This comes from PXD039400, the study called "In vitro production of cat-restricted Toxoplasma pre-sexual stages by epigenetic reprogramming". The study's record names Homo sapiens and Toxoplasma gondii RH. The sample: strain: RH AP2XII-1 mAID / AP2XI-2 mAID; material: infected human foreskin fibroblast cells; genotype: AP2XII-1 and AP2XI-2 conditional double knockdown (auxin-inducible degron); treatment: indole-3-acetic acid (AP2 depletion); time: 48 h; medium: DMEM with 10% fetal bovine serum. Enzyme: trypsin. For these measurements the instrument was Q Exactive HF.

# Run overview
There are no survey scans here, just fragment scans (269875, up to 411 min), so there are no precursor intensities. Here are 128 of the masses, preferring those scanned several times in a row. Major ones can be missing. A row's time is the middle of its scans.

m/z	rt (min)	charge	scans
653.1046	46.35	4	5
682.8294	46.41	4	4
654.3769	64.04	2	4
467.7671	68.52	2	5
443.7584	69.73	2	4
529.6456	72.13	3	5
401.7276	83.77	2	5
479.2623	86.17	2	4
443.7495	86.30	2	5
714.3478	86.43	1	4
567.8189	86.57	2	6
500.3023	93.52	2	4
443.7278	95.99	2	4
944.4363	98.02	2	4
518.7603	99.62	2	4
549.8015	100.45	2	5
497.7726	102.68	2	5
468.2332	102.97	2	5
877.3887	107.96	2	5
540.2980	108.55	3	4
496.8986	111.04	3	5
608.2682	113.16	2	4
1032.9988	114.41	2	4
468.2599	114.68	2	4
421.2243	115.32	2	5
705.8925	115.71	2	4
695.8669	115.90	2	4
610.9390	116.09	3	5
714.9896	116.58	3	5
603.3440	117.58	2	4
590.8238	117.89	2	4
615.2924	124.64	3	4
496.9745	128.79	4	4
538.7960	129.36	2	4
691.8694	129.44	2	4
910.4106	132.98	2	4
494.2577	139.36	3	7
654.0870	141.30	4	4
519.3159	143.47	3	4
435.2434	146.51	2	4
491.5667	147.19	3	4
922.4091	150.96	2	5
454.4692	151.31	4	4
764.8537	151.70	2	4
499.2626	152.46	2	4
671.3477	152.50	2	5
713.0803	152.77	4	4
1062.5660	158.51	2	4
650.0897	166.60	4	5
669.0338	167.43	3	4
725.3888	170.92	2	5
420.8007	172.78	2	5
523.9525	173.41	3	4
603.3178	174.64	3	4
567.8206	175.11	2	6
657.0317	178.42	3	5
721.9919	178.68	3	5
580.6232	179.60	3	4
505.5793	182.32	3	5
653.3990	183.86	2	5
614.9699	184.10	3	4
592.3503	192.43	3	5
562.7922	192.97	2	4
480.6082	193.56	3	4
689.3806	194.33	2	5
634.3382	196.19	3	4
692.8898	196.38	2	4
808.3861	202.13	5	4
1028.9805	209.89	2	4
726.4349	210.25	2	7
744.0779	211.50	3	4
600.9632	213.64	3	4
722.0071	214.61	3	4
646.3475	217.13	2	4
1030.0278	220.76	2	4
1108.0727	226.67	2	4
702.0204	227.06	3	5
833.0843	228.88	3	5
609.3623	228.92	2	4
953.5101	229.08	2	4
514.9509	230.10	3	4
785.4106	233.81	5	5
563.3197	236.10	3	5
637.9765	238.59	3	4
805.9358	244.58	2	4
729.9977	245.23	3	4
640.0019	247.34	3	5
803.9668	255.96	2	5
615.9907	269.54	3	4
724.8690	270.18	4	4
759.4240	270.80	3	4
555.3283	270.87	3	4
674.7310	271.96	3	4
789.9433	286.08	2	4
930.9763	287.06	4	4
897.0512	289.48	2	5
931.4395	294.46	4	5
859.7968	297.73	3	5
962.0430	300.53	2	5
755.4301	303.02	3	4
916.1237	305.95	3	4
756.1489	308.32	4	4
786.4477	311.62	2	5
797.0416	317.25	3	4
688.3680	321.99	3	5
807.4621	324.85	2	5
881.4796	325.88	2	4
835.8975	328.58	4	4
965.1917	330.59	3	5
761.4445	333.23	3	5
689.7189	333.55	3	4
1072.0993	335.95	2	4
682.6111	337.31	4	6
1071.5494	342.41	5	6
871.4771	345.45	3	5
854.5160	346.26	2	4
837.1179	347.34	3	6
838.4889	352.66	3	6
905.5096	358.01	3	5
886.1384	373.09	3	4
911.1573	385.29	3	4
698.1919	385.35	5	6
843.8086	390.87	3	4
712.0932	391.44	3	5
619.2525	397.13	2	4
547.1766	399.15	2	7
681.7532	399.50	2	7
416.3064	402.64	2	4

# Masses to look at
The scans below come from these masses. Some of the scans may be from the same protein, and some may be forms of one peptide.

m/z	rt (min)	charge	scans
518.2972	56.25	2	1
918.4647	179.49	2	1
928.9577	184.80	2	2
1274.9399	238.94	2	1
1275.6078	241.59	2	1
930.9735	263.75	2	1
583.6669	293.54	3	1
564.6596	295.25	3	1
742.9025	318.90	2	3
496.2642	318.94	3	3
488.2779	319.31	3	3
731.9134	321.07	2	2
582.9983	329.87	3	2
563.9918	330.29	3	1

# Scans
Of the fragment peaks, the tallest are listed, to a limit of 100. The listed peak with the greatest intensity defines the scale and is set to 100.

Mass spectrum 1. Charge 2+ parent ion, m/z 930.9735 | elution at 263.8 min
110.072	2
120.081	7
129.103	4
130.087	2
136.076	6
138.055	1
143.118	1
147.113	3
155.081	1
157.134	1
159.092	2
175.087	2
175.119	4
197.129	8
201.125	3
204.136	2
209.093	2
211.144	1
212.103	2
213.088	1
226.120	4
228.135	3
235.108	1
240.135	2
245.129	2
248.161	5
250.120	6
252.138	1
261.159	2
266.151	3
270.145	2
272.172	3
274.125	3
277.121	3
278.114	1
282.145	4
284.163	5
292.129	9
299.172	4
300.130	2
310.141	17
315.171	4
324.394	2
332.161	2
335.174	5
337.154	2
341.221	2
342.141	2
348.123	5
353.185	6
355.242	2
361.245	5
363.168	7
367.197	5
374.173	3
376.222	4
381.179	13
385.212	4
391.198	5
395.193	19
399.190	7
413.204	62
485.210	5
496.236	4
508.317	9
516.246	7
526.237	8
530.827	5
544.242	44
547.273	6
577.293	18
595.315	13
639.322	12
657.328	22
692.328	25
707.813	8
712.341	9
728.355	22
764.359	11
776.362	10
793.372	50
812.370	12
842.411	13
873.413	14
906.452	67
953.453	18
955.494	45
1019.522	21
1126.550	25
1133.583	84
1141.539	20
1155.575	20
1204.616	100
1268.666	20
What each peak is:
147.11 → y1 +K
376.22 → y4 +SAA
577.29 → y6 +SN
692.33 → y7 +D
793.37 → y8 +T
906.45 → y9 +L
1019.52 → y10 +L
1133.58 → y11 +N
1204.62 → y12 +A
197.13 → b2 +(+26)-VA
284.16 → b3 +S
413.20 → b4 +E
544.24 → b5 +M
657.33 → b6 +I
728.36 → b7 +A
842.41 → b8 +N
955.49 → b9 +L
129.10 → y1-H2O
130.09 → y1-NH3
201.13 → y2-NH3
266.15 → b3-H2O
395.19 → b4-H2O
526.24 → b5-H2O
639.32 → b6-H2O
385.21 → a4
516.25 → a5
228.14 → internal NL
299.17 → internal IAN
341.22 → internal NLL
348.12 → internal SEM
374.17 → internal EMI
Ranking:
1. (+26)-VASEMIANLLTDSNSAAK (prob. 0.90)
Source protein: Pyrophosphate--fructose 6-phosphate 1-phosphotransferase (BN1205_067980, B9Q857, Toxoplasma gondii)

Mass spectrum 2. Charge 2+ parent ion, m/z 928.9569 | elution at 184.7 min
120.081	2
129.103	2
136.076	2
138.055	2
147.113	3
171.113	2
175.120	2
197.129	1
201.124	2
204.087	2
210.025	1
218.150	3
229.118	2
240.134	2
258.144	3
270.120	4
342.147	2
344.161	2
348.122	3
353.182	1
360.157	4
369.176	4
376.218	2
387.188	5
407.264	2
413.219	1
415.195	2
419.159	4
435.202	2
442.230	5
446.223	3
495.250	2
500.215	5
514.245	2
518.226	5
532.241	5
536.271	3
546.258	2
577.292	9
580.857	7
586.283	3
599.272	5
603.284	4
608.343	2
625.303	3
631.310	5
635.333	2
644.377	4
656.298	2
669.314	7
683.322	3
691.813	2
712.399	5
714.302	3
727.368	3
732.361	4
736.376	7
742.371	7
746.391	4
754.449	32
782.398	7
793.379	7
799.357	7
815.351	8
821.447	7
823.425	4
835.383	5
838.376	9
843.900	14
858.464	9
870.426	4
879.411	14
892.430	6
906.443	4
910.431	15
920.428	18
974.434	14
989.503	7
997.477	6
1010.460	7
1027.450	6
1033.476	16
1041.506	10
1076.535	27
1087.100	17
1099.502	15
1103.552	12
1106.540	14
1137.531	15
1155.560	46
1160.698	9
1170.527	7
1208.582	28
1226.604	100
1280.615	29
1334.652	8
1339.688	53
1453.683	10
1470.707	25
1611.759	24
Relative to scan 1, the neutral mass is about 4.03 Da lighter. The peaks in common include scan 1's y1, y4 and y6.
What each peak is:
147.11 → y1 +K
218.15 → y2 +A
376.22 → y4 +SA
577.29 → y6 +SN
714.30 → y7 +D(na)
815.35 → y8 +T
1041.51 → y10 +LL
1155.56 → y11 +N
1226.60 → y12 +A
1339.69 → y13 +I
1470.71 → y14 +M
843.90 → y16++ +SE
879.41 → y17++ +A
171.11 → b2 +VA
258.14 → b3 +S
387.19 → b4 +E
518.23 → b5 +M
631.31 → b6 +I
1280.62 → b12
129.10 → y1-H2O
201.12 → y2-NH3
910.43 → y9-H2O
1208.58 → y12-H2O
1453.68 → y14-NH3
835.38 → y16-NH3++
870.43 → y17-H2O++
240.13 → b3-H2O
369.18 → b4-H2O
500.22 → b5-H2O
799.36 → b8-NH3
920.43 → parent-NH3++
348.12 → internal SEM
419.16 → internal ASEM
Ranking:
1. VASEMIANLLTDSNSAAK with a sodium ion in place of a proton (+21.982 Da) (unlocalised) (prob. 0.90)
Source protein: Pyrophosphate--fructose 6-phosphate 1-phosphotransferase (BN1205_067980, B9Q857, Toxoplasma gondii)

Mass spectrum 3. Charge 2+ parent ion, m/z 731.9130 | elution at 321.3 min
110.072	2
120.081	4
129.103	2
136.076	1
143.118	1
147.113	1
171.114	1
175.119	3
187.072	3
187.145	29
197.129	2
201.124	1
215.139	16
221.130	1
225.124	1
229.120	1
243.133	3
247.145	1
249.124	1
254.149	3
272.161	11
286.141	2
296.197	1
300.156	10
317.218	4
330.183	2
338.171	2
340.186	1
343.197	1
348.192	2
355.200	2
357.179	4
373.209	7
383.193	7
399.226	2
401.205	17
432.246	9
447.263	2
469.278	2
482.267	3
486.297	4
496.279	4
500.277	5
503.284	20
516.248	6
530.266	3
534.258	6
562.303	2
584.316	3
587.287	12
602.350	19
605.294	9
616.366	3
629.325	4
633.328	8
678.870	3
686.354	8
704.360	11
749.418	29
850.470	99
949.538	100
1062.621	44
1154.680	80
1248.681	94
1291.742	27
What each peak is:
147.11 → y1 +K
317.22 → y3 +AV
432.25 → y4 +D
503.28 → y5 +A
602.35 → y6 +V
749.42 → y7 +F
850.47 → y8 +T
949.54 → y9 +V
1062.62 → y10 +I
1248.68 → y12 +GE
215.14 → b2 +TL
272.16 → b3 +G
401.21 → b4 +E
129.10 → y1-H2O
197.13 → b2-H2O
254.15 → b3-H2O
383.19 → b4-H2O
496.28 → b5-H2O
187.15 → a2
373.21 → a4
143.12 → internal LG-CO
171.11 → internal LG
187.07 → internal GE
201.12 → internal VT
221.13 → internal TF-CO
225.12 → internal EI-H2O
243.13 → internal EI
247.15 → internal FV
249.12 → internal TF
286.14 → internal VAD
300.16 → internal LGE
330.18 → internal VTF-H2O
348.19 → internal VTF
357.18 → internal VADA
399.23 → internal GEIV
447.26 → internal VTFV
120.08 → imm. F
Ranking:
1. TLGEIVTFVADAVK (prob. 0.99)
Source protein: Pyrophosphate--fructose 6-phosphate 1-phosphotransferase (BN1205_067980, B9Q857, Toxoplasma gondii)

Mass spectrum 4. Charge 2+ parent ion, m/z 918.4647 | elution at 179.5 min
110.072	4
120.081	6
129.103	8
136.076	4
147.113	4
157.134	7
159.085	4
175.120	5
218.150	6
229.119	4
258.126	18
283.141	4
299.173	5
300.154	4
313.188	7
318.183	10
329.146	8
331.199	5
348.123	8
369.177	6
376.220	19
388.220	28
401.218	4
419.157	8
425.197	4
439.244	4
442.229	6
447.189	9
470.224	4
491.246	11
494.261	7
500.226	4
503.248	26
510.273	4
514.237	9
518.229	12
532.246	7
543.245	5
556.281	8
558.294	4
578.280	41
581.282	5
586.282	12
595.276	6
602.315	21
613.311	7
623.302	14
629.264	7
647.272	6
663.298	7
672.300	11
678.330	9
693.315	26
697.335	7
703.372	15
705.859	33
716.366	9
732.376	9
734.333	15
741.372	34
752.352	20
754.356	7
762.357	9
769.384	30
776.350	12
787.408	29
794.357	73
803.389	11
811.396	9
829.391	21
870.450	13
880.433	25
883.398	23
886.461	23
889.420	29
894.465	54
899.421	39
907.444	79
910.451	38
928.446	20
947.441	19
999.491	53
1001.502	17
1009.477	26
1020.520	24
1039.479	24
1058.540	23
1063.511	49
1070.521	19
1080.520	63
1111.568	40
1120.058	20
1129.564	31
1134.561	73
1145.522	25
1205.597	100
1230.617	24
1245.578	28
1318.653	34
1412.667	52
Compared with scan 2, this peptide measures about 20.98 Da lighter. Shared peaks include scan 2's b5, y1, y2 and y4. Shifted by that mass: that scan's y7 to 693.32, y8 to 794.36, y10 to 1020.52, y11 to 1134.56, y12 to 1205.60.
What each peak is:
147.11 → y1 +K
218.15 → y2 +A
376.22 → y4 +SA
491.25 → y5 +N(deam)
578.28 → y6 +S
693.32 → y7 +D
794.36 → y8 +T
907.44 → y9 +L
1020.52 → y10 +L
1134.56 → y11 +N
1205.60 → y12 +A
518.23 → b5
129.10 → y1-H2O
776.35 → y8-H2O
889.42 → y9-H2O
716.37 → y14-H2O++
369.18 → b4-H2O
613.31 → b6-H2O
299.17 → internal IAN
348.12 → internal SEM
419.16 → internal ASEM
Ranking:
1. VASEMIANLLTDSN(deam)SAAK (prob. 0.99)
Source protein: Pyrophosphate--fructose 6-phosphate 1-phosphotransferase (BN1205_067980, B9Q857, Toxoplasma gondii)

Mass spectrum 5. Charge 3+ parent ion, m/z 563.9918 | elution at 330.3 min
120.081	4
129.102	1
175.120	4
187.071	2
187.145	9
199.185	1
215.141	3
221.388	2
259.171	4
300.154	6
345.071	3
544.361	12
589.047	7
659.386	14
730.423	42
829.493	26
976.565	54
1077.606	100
Relative to scan 3, this peptide measures about 227.14 Da heavier. Shared peaks include that scan's b2. Moved by the same mass: scan 3's y3 to 544.36 (y5 here), y4 to 659.39 (y6 here), y5 to 730.42 (y7 here), y6 to 829.49 (y8 here), y7 to 976.57 (y9 here).
What each peak is:
175.12 → y1 +R
544.36 → y5
659.39 → y6 +D
730.42 → y7 +A
829.49 → y8 +V
976.57 → y9 +F
1077.61 → y10 +T
215.14 → b2 +TL
187.15 → a2
187.07 → internal GE
300.15 → internal LGE
120.08 → imm. F
Ranking:
1. TLGEIVTFVADAVKAR (prob. 0.99)
Source protein: Pyrophosphate--fructose 6-phosphate 1-phosphotransferase (BN1205_067980, B9Q857, Toxoplasma gondii)

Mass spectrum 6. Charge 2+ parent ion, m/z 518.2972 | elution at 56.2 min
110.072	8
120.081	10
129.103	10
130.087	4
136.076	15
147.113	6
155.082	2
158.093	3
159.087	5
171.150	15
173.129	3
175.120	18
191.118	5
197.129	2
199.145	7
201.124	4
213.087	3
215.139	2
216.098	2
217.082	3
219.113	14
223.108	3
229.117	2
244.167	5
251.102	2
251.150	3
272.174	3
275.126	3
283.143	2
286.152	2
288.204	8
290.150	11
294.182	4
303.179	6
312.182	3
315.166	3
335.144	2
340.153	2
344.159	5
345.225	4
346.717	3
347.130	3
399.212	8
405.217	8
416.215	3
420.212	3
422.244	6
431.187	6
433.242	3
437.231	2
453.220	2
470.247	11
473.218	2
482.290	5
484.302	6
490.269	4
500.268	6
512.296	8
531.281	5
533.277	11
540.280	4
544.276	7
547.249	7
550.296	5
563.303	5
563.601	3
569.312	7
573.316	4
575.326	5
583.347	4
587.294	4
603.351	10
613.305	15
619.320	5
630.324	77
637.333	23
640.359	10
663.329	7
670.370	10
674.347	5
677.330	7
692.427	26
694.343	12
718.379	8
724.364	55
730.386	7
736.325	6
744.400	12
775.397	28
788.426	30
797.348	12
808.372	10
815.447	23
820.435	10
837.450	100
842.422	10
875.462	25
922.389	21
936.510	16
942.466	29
What each peak is:
147.11 → y1 +K
294.18 → y2 +F
422.24 → y3 +Q
550.30 → y4 +Q
637.33 → y5 +S
724.36 → y6 +S
837.45 → y7 +L
936.51 → y8 +V
199.15 → b2 +VV
129.10 → y1-H2O
130.09 → y1-NH3
405.22 → y3-NH3
533.28 → y4-NH3
619.32 → y5-H2O
171.15 → a2
344.16 → internal SQQ
416.22 → internal LSSQ
431.19 → internal SSQQ
120.08 → imm. F
Ranking:
1. VVLSSQQFK (prob. 0.99)
Source protein: Pyrophosphate--fructose 6-phosphate 1-phosphotransferase (BN1205_067980, B9Q857, Toxoplasma gondii)

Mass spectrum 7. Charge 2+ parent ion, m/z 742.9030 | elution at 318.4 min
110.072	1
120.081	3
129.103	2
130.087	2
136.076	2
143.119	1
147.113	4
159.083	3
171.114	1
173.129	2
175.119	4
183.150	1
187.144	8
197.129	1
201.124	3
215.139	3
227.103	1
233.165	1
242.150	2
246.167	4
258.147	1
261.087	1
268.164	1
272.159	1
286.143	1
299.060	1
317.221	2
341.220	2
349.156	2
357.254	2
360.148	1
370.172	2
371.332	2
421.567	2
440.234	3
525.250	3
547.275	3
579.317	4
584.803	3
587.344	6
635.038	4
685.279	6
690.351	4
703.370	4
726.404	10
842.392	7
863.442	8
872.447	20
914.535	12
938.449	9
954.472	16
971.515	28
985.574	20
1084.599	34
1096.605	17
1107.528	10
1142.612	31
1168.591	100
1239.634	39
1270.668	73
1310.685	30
Compared with scan 3, this peptide measures about 21.98 Da heavier. Recurring here: that scan's b2, b3, y1 and y3. Moved by the same mass: scan 3's y8 to 872.45, y9 to 971.52, y10 to 1084.60, y12 to 1270.67.
What each peak is:
147.11 → y1 +K
317.22 → y3 +AV
872.45 → y8
971.52 → y9 +V
1084.60 → y10 +I
1270.67 → y12 +GE
215.14 → b2 +TL
272.16 → b3 +G
1168.59 → b11
1239.63 → b12 +A
129.10 → y1-H2O
130.09 → y1-NH3
197.13 → b2-H2O
187.14 → a2
143.12 → internal LG-CO
171.11 → internal LG
173.13 → internal VT-CO
201.12 → internal VT
120.08 → imm. F
Ranking:
1. TLGEIVTFVADAVK with a sodium ion in place of a proton (+21.982 Da); the site is not settled (prob. 0.90)
Source protein: Pyrophosphate--fructose 6-phosphate 1-phosphotransferase (BN1205_067980, B9Q857, Toxoplasma gondii)

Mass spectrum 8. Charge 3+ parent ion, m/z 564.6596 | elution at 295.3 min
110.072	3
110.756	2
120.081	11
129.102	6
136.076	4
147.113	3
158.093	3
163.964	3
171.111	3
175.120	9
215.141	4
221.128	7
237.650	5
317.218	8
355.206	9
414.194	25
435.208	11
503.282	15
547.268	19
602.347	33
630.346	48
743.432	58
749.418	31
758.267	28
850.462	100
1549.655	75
Relative to scan 3, the neutral mass is about 229.15 Da heavier. The peaks in common include scan 3's y1, y3, y5, y6, y7 and y8. Shifted by that mass: scan 3's b4 to 630.35 (b6 here).
What each peak is:
147.11 → y1 +K
317.22 → y3 +AV
503.28 → y5 +AD
602.35 → y6 +V
749.42 → y7 +F
850.46 → y8 +T
630.35 → b6
743.43 → b7 +I
129.10 → y1-H2O
171.11 → internal LG
215.14 → internal TL
120.08 → imm. F
Ranking:
1. TKTLGEIVTFVADAVK (prob. 0.99)
Source protein: Pyrophosphate--fructose 6-phosphate 1-phosphotransferase (BN1205_067980, B9Q857, Toxoplasma gondii)

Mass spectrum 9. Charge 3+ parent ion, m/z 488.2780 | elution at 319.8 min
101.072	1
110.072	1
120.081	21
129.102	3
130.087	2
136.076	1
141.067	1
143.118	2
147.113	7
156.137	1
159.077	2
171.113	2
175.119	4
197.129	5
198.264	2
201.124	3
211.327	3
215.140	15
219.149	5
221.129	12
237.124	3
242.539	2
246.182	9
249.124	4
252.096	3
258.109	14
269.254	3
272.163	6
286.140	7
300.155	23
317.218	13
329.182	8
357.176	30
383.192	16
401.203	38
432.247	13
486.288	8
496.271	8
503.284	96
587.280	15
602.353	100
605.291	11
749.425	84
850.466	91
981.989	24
The same neutral mass as scan 3, at another charge. The peaks in common include scan 3's b4, y1, y3, y4, y5, y6, y7 and y8.
What each peak is:
147.11 → y1 +K
246.18 → y2 +V
317.22 → y3 +A
432.25 → y4 +D
503.28 → y5 +A
602.35 → y6 +V
749.43 → y7 +F
850.47 → y8 +T
215.14 → b2 +TL
272.16 → b3 +G
401.20 → b4 +E
129.10 → y1-H2O
130.09 → y1-NH3
197.13 → b2-H2O
383.19 → b4-H2O
143.12 → internal LG-CO
171.11 → internal LG
201.12 → internal VT
221.13 → internal TF-CO
249.12 → internal TF
258.11 → internal ADA
286.14 → internal VAD
300.16 → internal LGE
357.18 → internal VADA
120.08 → imm. F
Ranking:
1. TLGEIVTFVADAVK (prob. 0.99)
Source protein: Pyrophosphate--fructose 6-phosphate 1-phosphotransferase (BN1205_067980, B9Q857, Toxoplasma gondii)

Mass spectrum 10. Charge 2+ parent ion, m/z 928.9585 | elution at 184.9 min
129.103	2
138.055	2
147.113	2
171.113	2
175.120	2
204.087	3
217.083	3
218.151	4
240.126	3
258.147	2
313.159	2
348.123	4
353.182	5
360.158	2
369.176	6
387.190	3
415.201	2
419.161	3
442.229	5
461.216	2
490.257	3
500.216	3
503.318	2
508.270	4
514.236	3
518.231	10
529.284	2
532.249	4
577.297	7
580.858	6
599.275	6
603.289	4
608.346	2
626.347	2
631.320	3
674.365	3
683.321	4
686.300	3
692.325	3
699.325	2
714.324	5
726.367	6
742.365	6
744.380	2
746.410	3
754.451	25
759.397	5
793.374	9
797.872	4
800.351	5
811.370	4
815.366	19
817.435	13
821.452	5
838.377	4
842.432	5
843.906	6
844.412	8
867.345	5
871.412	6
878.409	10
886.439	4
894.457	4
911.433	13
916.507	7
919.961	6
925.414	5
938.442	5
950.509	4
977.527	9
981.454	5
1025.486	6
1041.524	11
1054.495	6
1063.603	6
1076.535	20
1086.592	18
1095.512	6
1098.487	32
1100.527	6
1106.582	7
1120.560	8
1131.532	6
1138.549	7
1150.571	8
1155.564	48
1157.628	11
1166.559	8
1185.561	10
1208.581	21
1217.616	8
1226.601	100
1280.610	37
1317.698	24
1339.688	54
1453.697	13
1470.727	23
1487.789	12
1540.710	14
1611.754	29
The same neutral mass and time as scan 2, whose y6, y8, y10, y11, y12, y13, y14 and y16++ are here too. So it is probably the same peptide, though this scan can't settle it alone.
What each peak is: no ion series assigned
Ranking: unidentified

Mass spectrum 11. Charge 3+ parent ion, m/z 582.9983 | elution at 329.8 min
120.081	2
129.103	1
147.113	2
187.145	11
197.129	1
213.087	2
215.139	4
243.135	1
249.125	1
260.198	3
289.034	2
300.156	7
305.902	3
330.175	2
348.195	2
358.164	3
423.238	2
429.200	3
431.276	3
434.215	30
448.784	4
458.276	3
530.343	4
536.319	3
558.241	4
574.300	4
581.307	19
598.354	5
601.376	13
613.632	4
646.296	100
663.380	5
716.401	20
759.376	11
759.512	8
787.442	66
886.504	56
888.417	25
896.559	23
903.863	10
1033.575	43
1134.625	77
Relative to scan 5, this peptide measures about 57.02 Da heavier. Recurring here: scan 5's b2. Moved by the same mass: that scan's y5 to 601.38, y6 to 716.40, y7 to 787.44, y8 to 886.50, y9 to 1033.58.
What each peak is:
431.28 → y3 +K(cam)AR
530.34 → y4 +V
601.38 → y5 +A
716.40 → y6 +D
787.44 → y7 +A
886.50 → y8 +V
1033.58 → y9 +F
1134.63 → y10 +T
215.14 → b2 +TL
197.13 → b2-H2O
187.15 → a2
243.14 → internal EI
249.13 → internal TF
300.16 → internal LGE
120.08 → imm. F
Ranking:
1. TLGEIVTFVADAVK(cam)AR (prob. 0.70)
Source protein: Pyrophosphate--fructose 6-phosphate 1-phosphotransferase (BN1205_067980, B9Q857, Toxoplasma gondii), if the peptide is right

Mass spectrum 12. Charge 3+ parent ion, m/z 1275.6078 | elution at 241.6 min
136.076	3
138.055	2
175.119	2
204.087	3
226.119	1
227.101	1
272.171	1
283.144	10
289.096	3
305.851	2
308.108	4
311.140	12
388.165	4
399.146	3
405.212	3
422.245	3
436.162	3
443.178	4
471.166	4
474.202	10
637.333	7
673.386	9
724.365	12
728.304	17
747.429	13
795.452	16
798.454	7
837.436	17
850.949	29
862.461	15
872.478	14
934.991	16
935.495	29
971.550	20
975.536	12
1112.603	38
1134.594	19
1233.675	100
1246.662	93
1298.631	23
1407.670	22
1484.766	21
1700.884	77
What each peak is:
422.25 → y3 +QFK
637.33 → y5 +SQ
724.37 → y6 +S
837.44 → y7 +L
1246.66 → y11
1484.77 → y13 +TH
1407.67 → y26++
311.14 → b2 +YF
474.20 → b3 +Y
405.21 → y3-NH3
1298.63 → y23-NH3++
283.14 → a2
388.17 → internal C(cam)QV
436.16 → internal FC(cam)Q
471.17 → internal YFC(cam)
136.08 → imm. Y
Ranking:
1. YFYFC(cam)QVSGGLEAEC(cam)EVGLQTHPNVVLSSQQFK at M+3 (prob. 0.85)
Source protein: Pyrophosphate--fructose 6-phosphate 1-phosphotransferase (BN1205_067980, B9Q857, Toxoplasma gondii)

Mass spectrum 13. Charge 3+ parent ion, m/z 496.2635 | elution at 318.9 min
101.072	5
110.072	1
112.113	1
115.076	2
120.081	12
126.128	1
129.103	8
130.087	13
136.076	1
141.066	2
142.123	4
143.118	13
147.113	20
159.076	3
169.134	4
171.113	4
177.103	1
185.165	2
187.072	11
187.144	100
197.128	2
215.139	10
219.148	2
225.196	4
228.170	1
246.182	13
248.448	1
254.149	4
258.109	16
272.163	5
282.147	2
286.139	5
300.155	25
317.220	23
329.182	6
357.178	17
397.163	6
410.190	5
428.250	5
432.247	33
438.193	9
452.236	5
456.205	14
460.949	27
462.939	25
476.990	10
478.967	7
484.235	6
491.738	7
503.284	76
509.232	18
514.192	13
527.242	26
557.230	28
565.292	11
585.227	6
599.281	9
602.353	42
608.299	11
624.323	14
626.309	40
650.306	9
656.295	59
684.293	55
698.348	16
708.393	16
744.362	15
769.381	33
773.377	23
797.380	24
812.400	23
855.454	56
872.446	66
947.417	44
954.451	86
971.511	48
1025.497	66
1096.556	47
Against scan 9, this peptide measures about 23.96 Da heavier. Shared peaks include scan 9's b2, b3, y1, y2 and y3. Shifted by that mass: that scan's y4 to 456.21, y5 to 527.24, y6 to 626.31, y7 to 773.38.
What each peak is:
147.11 → y1 +K
246.18 → y2 +V
317.22 → y3 +A
456.21 → y4 +D(al)
527.24 → y5 +A
626.31 → y6 +V
773.38 → y7 +F
215.14 → b2 +TL
272.16 → b3 +G
129.10 → y1-H2O
130.09 → y1-NH3
228.17 → y2-H2O
438.19 → y4-H2O
509.23 → y5-H2O
608.30 → y6-H2O
197.13 → b2-H2O
254.15 → b3-H2O
187.14 → a2
282.15 → internal LGE-H2O
300.16 → internal LGE
120.08 → imm. F
Ranking:
1. TLGEIVTFVADAVK with an aluminium ion in place of three protons (+23.958 Da); the site is not settled (prob. 0.90)
Source protein: Pyrophosphate--fructose 6-phosphate 1-phosphotransferase (BN1205_067980, B9Q857, Toxoplasma gondii)

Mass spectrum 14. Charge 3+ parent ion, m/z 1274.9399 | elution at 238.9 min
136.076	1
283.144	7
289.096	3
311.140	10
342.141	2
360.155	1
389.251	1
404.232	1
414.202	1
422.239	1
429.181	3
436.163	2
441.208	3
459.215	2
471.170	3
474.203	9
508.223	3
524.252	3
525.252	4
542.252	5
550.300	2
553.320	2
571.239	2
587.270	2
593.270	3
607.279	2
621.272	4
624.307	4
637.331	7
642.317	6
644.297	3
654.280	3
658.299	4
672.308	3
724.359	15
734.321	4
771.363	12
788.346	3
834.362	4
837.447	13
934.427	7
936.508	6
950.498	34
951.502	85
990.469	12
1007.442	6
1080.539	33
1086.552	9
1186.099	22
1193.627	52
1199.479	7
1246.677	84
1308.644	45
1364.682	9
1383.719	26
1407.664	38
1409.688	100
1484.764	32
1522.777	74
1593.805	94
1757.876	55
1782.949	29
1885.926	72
What each peak is:
422.24 → y3 +QFK
550.30 → y4 +Q
637.33 → y5 +S
724.36 → y6 +S
837.45 → y7 +L
936.51 → y8 +V
1246.68 → y11 +PNV
1383.72 → y12 +H
1484.76 → y13 +T
1782.95 → y16 +GLQ
1186.10 → y21++
1407.66 → y26++
311.14 → b2 +YF
474.20 → b3 +Y
621.27 → b4 +F
404.23 → y3-H2O
283.14 → a2
436.16 → internal FC(cam)Q
471.17 → internal YFC(cam)
136.08 → imm. Y
Ranking:
1. YFYFC(cam)QVSGGLEAEC(cam)EVGLQTHPNVVLSSQQFK at M+1 (prob. 0.85)
Source protein: Pyrophosphate--fructose 6-phosphate 1-phosphotransferase (BN1205_067980, B9Q857, Toxoplasma gondii)

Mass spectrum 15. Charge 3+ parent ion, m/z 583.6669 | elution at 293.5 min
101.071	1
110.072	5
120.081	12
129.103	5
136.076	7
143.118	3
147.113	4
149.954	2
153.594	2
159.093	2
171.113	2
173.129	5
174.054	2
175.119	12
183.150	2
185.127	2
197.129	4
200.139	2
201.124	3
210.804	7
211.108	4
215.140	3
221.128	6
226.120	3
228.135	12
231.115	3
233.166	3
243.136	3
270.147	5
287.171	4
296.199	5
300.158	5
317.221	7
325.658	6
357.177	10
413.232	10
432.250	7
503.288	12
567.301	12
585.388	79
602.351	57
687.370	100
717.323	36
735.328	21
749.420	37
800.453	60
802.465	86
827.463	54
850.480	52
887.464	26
Against scan 8, the neutral mass is about 57.02 Da heavier. Shared peaks include that scan's y1, y3, y5, y6, y7 and y8. Shifted by that mass: scan 8's b6 to 687.37, b7 to 800.45.
What each peak is:
147.11 → y1 +K
317.22 → y3 +AV
432.25 → y4 +D
503.29 → y5 +A
602.35 → y6 +V
749.42 → y7 +F
850.48 → y8 +T
287.17 → b2 +TK(cam)
687.37 → b6
800.45 → b7 +I
129.10 → y1-H2O
243.14 → y5-H2O++
270.15 → b2-NH3
143.12 → internal LG-CO
171.11 → internal LG
173.13 → internal VT-CO
197.13 → internal TL-H2O
201.12 → internal VT
215.14 → internal TL
300.16 → internal LGE
357.18 → internal VADA
120.08 → imm. F
Ranking:
1. TK(cam)TLGEIVTFVADAVK (prob. 0.70)
Source protein: Pyrophosphate--fructose 6-phosphate 1-phosphotransferase (BN1205_067980, B9Q857, Toxoplasma gondii), if the peptide is right

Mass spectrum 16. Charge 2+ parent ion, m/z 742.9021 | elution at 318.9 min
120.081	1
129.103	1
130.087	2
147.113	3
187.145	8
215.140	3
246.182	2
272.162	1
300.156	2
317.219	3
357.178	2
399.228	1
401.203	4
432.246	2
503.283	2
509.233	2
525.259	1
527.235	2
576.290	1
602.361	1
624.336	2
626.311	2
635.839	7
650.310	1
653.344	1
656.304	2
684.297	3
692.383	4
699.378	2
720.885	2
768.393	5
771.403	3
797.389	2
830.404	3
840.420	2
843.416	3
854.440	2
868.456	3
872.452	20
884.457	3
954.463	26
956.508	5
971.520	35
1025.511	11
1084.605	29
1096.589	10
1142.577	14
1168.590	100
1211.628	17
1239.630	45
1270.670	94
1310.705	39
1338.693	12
Same neutral mass and time as scan 7, whose b3, b11, b12, y3, y8, y9, y10 and y12 recur. So this is probably the same peptide, although on its own this scan gives no match.
What each peak is: no ion series assigned
Ranking: unidentified

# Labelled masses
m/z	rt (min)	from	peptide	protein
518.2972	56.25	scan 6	VVLSSQQFK	Pyrophosphate--fructose 6-phosphate 1-phosphotransferase (B9Q857)
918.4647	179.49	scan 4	VASEMIANLLTDSN(deam)SAAK	Pyrophosphate--fructose 6-phosphate 1-phosphotransferase (B9Q857)
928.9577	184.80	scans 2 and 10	VASEMIANLLTDSNSAAK and a sodium ion in place of a proton (+21.982 Da), position not fixed by the fragments	Pyrophosphate--fructose 6-phosphate 1-phosphotransferase (B9Q857)
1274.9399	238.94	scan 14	YFYFC(cam)QVSGGLEAEC(cam)EVGLQTHPNVVLSSQQFK at M+1	Pyrophosphate--fructose 6-phosphate 1-phosphotransferase (B9Q857)
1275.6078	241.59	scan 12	YFYFC(cam)QVSGGLEAEC(cam)EVGLQTHPNVVLSSQQFK at M+3	Pyrophosphate--fructose 6-phosphate 1-phosphotransferase (B9Q857)
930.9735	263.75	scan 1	(+26)-VASEMIANLLTDSNSAAK	Pyrophosphate--fructose 6-phosphate 1-phosphotransferase (B9Q857)
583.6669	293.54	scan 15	TK(cam)TLGEIVTFVADAVK (uncertain)	Pyrophosphate--fructose 6-phosphate 1-phosphotransferase (B9Q857), if the peptide is right
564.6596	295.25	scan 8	TKTLGEIVTFVADAVK	Pyrophosphate--fructose 6-phosphate 1-phosphotransferase (B9Q857)
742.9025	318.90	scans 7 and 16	TLGEIVTFVADAVK with a sodium ion in place of a proton (+21.982 Da) (unlocalised)	Pyrophosphate--fructose 6-phosphate 1-phosphotransferase (B9Q857)
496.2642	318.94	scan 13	TLGEIVTFVADAVK with an aluminium ion in place of three protons (+23.958 Da); the site is not settled	Pyrophosphate--fructose 6-phosphate 1-phosphotransferase (B9Q857)
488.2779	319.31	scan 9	TLGEIVTFVADAVK	Pyrophosphate--fructose 6-phosphate 1-phosphotransferase (B9Q857)
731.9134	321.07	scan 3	TLGEIVTFVADAVK	Pyrophosphate--fructose 6-phosphate 1-phosphotransferase (B9Q857)
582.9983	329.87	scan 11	TLGEIVTFVADAVK(cam)AR (uncertain)	Pyrophosphate--fructose 6-phosphate 1-phosphotransferase (B9Q857), if the peptide is right
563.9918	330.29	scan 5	TLGEIVTFVADAVKAR	Pyrophosphate--fructose 6-phosphate 1-phosphotransferase (B9Q857)

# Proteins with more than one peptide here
- Scans 1, 2, 3, 4, 5, 6, 7, 8, 9, 12, 13 and 14: 6 peptides of Pyrophosphate--fructose 6-phosphate 1-phosphotransferase (BN1205_067980, B9Q857, Toxoplasma gondii). These scans cover residues 862-930 of its 1225 residues. Scans 11 and 15 may belong here too.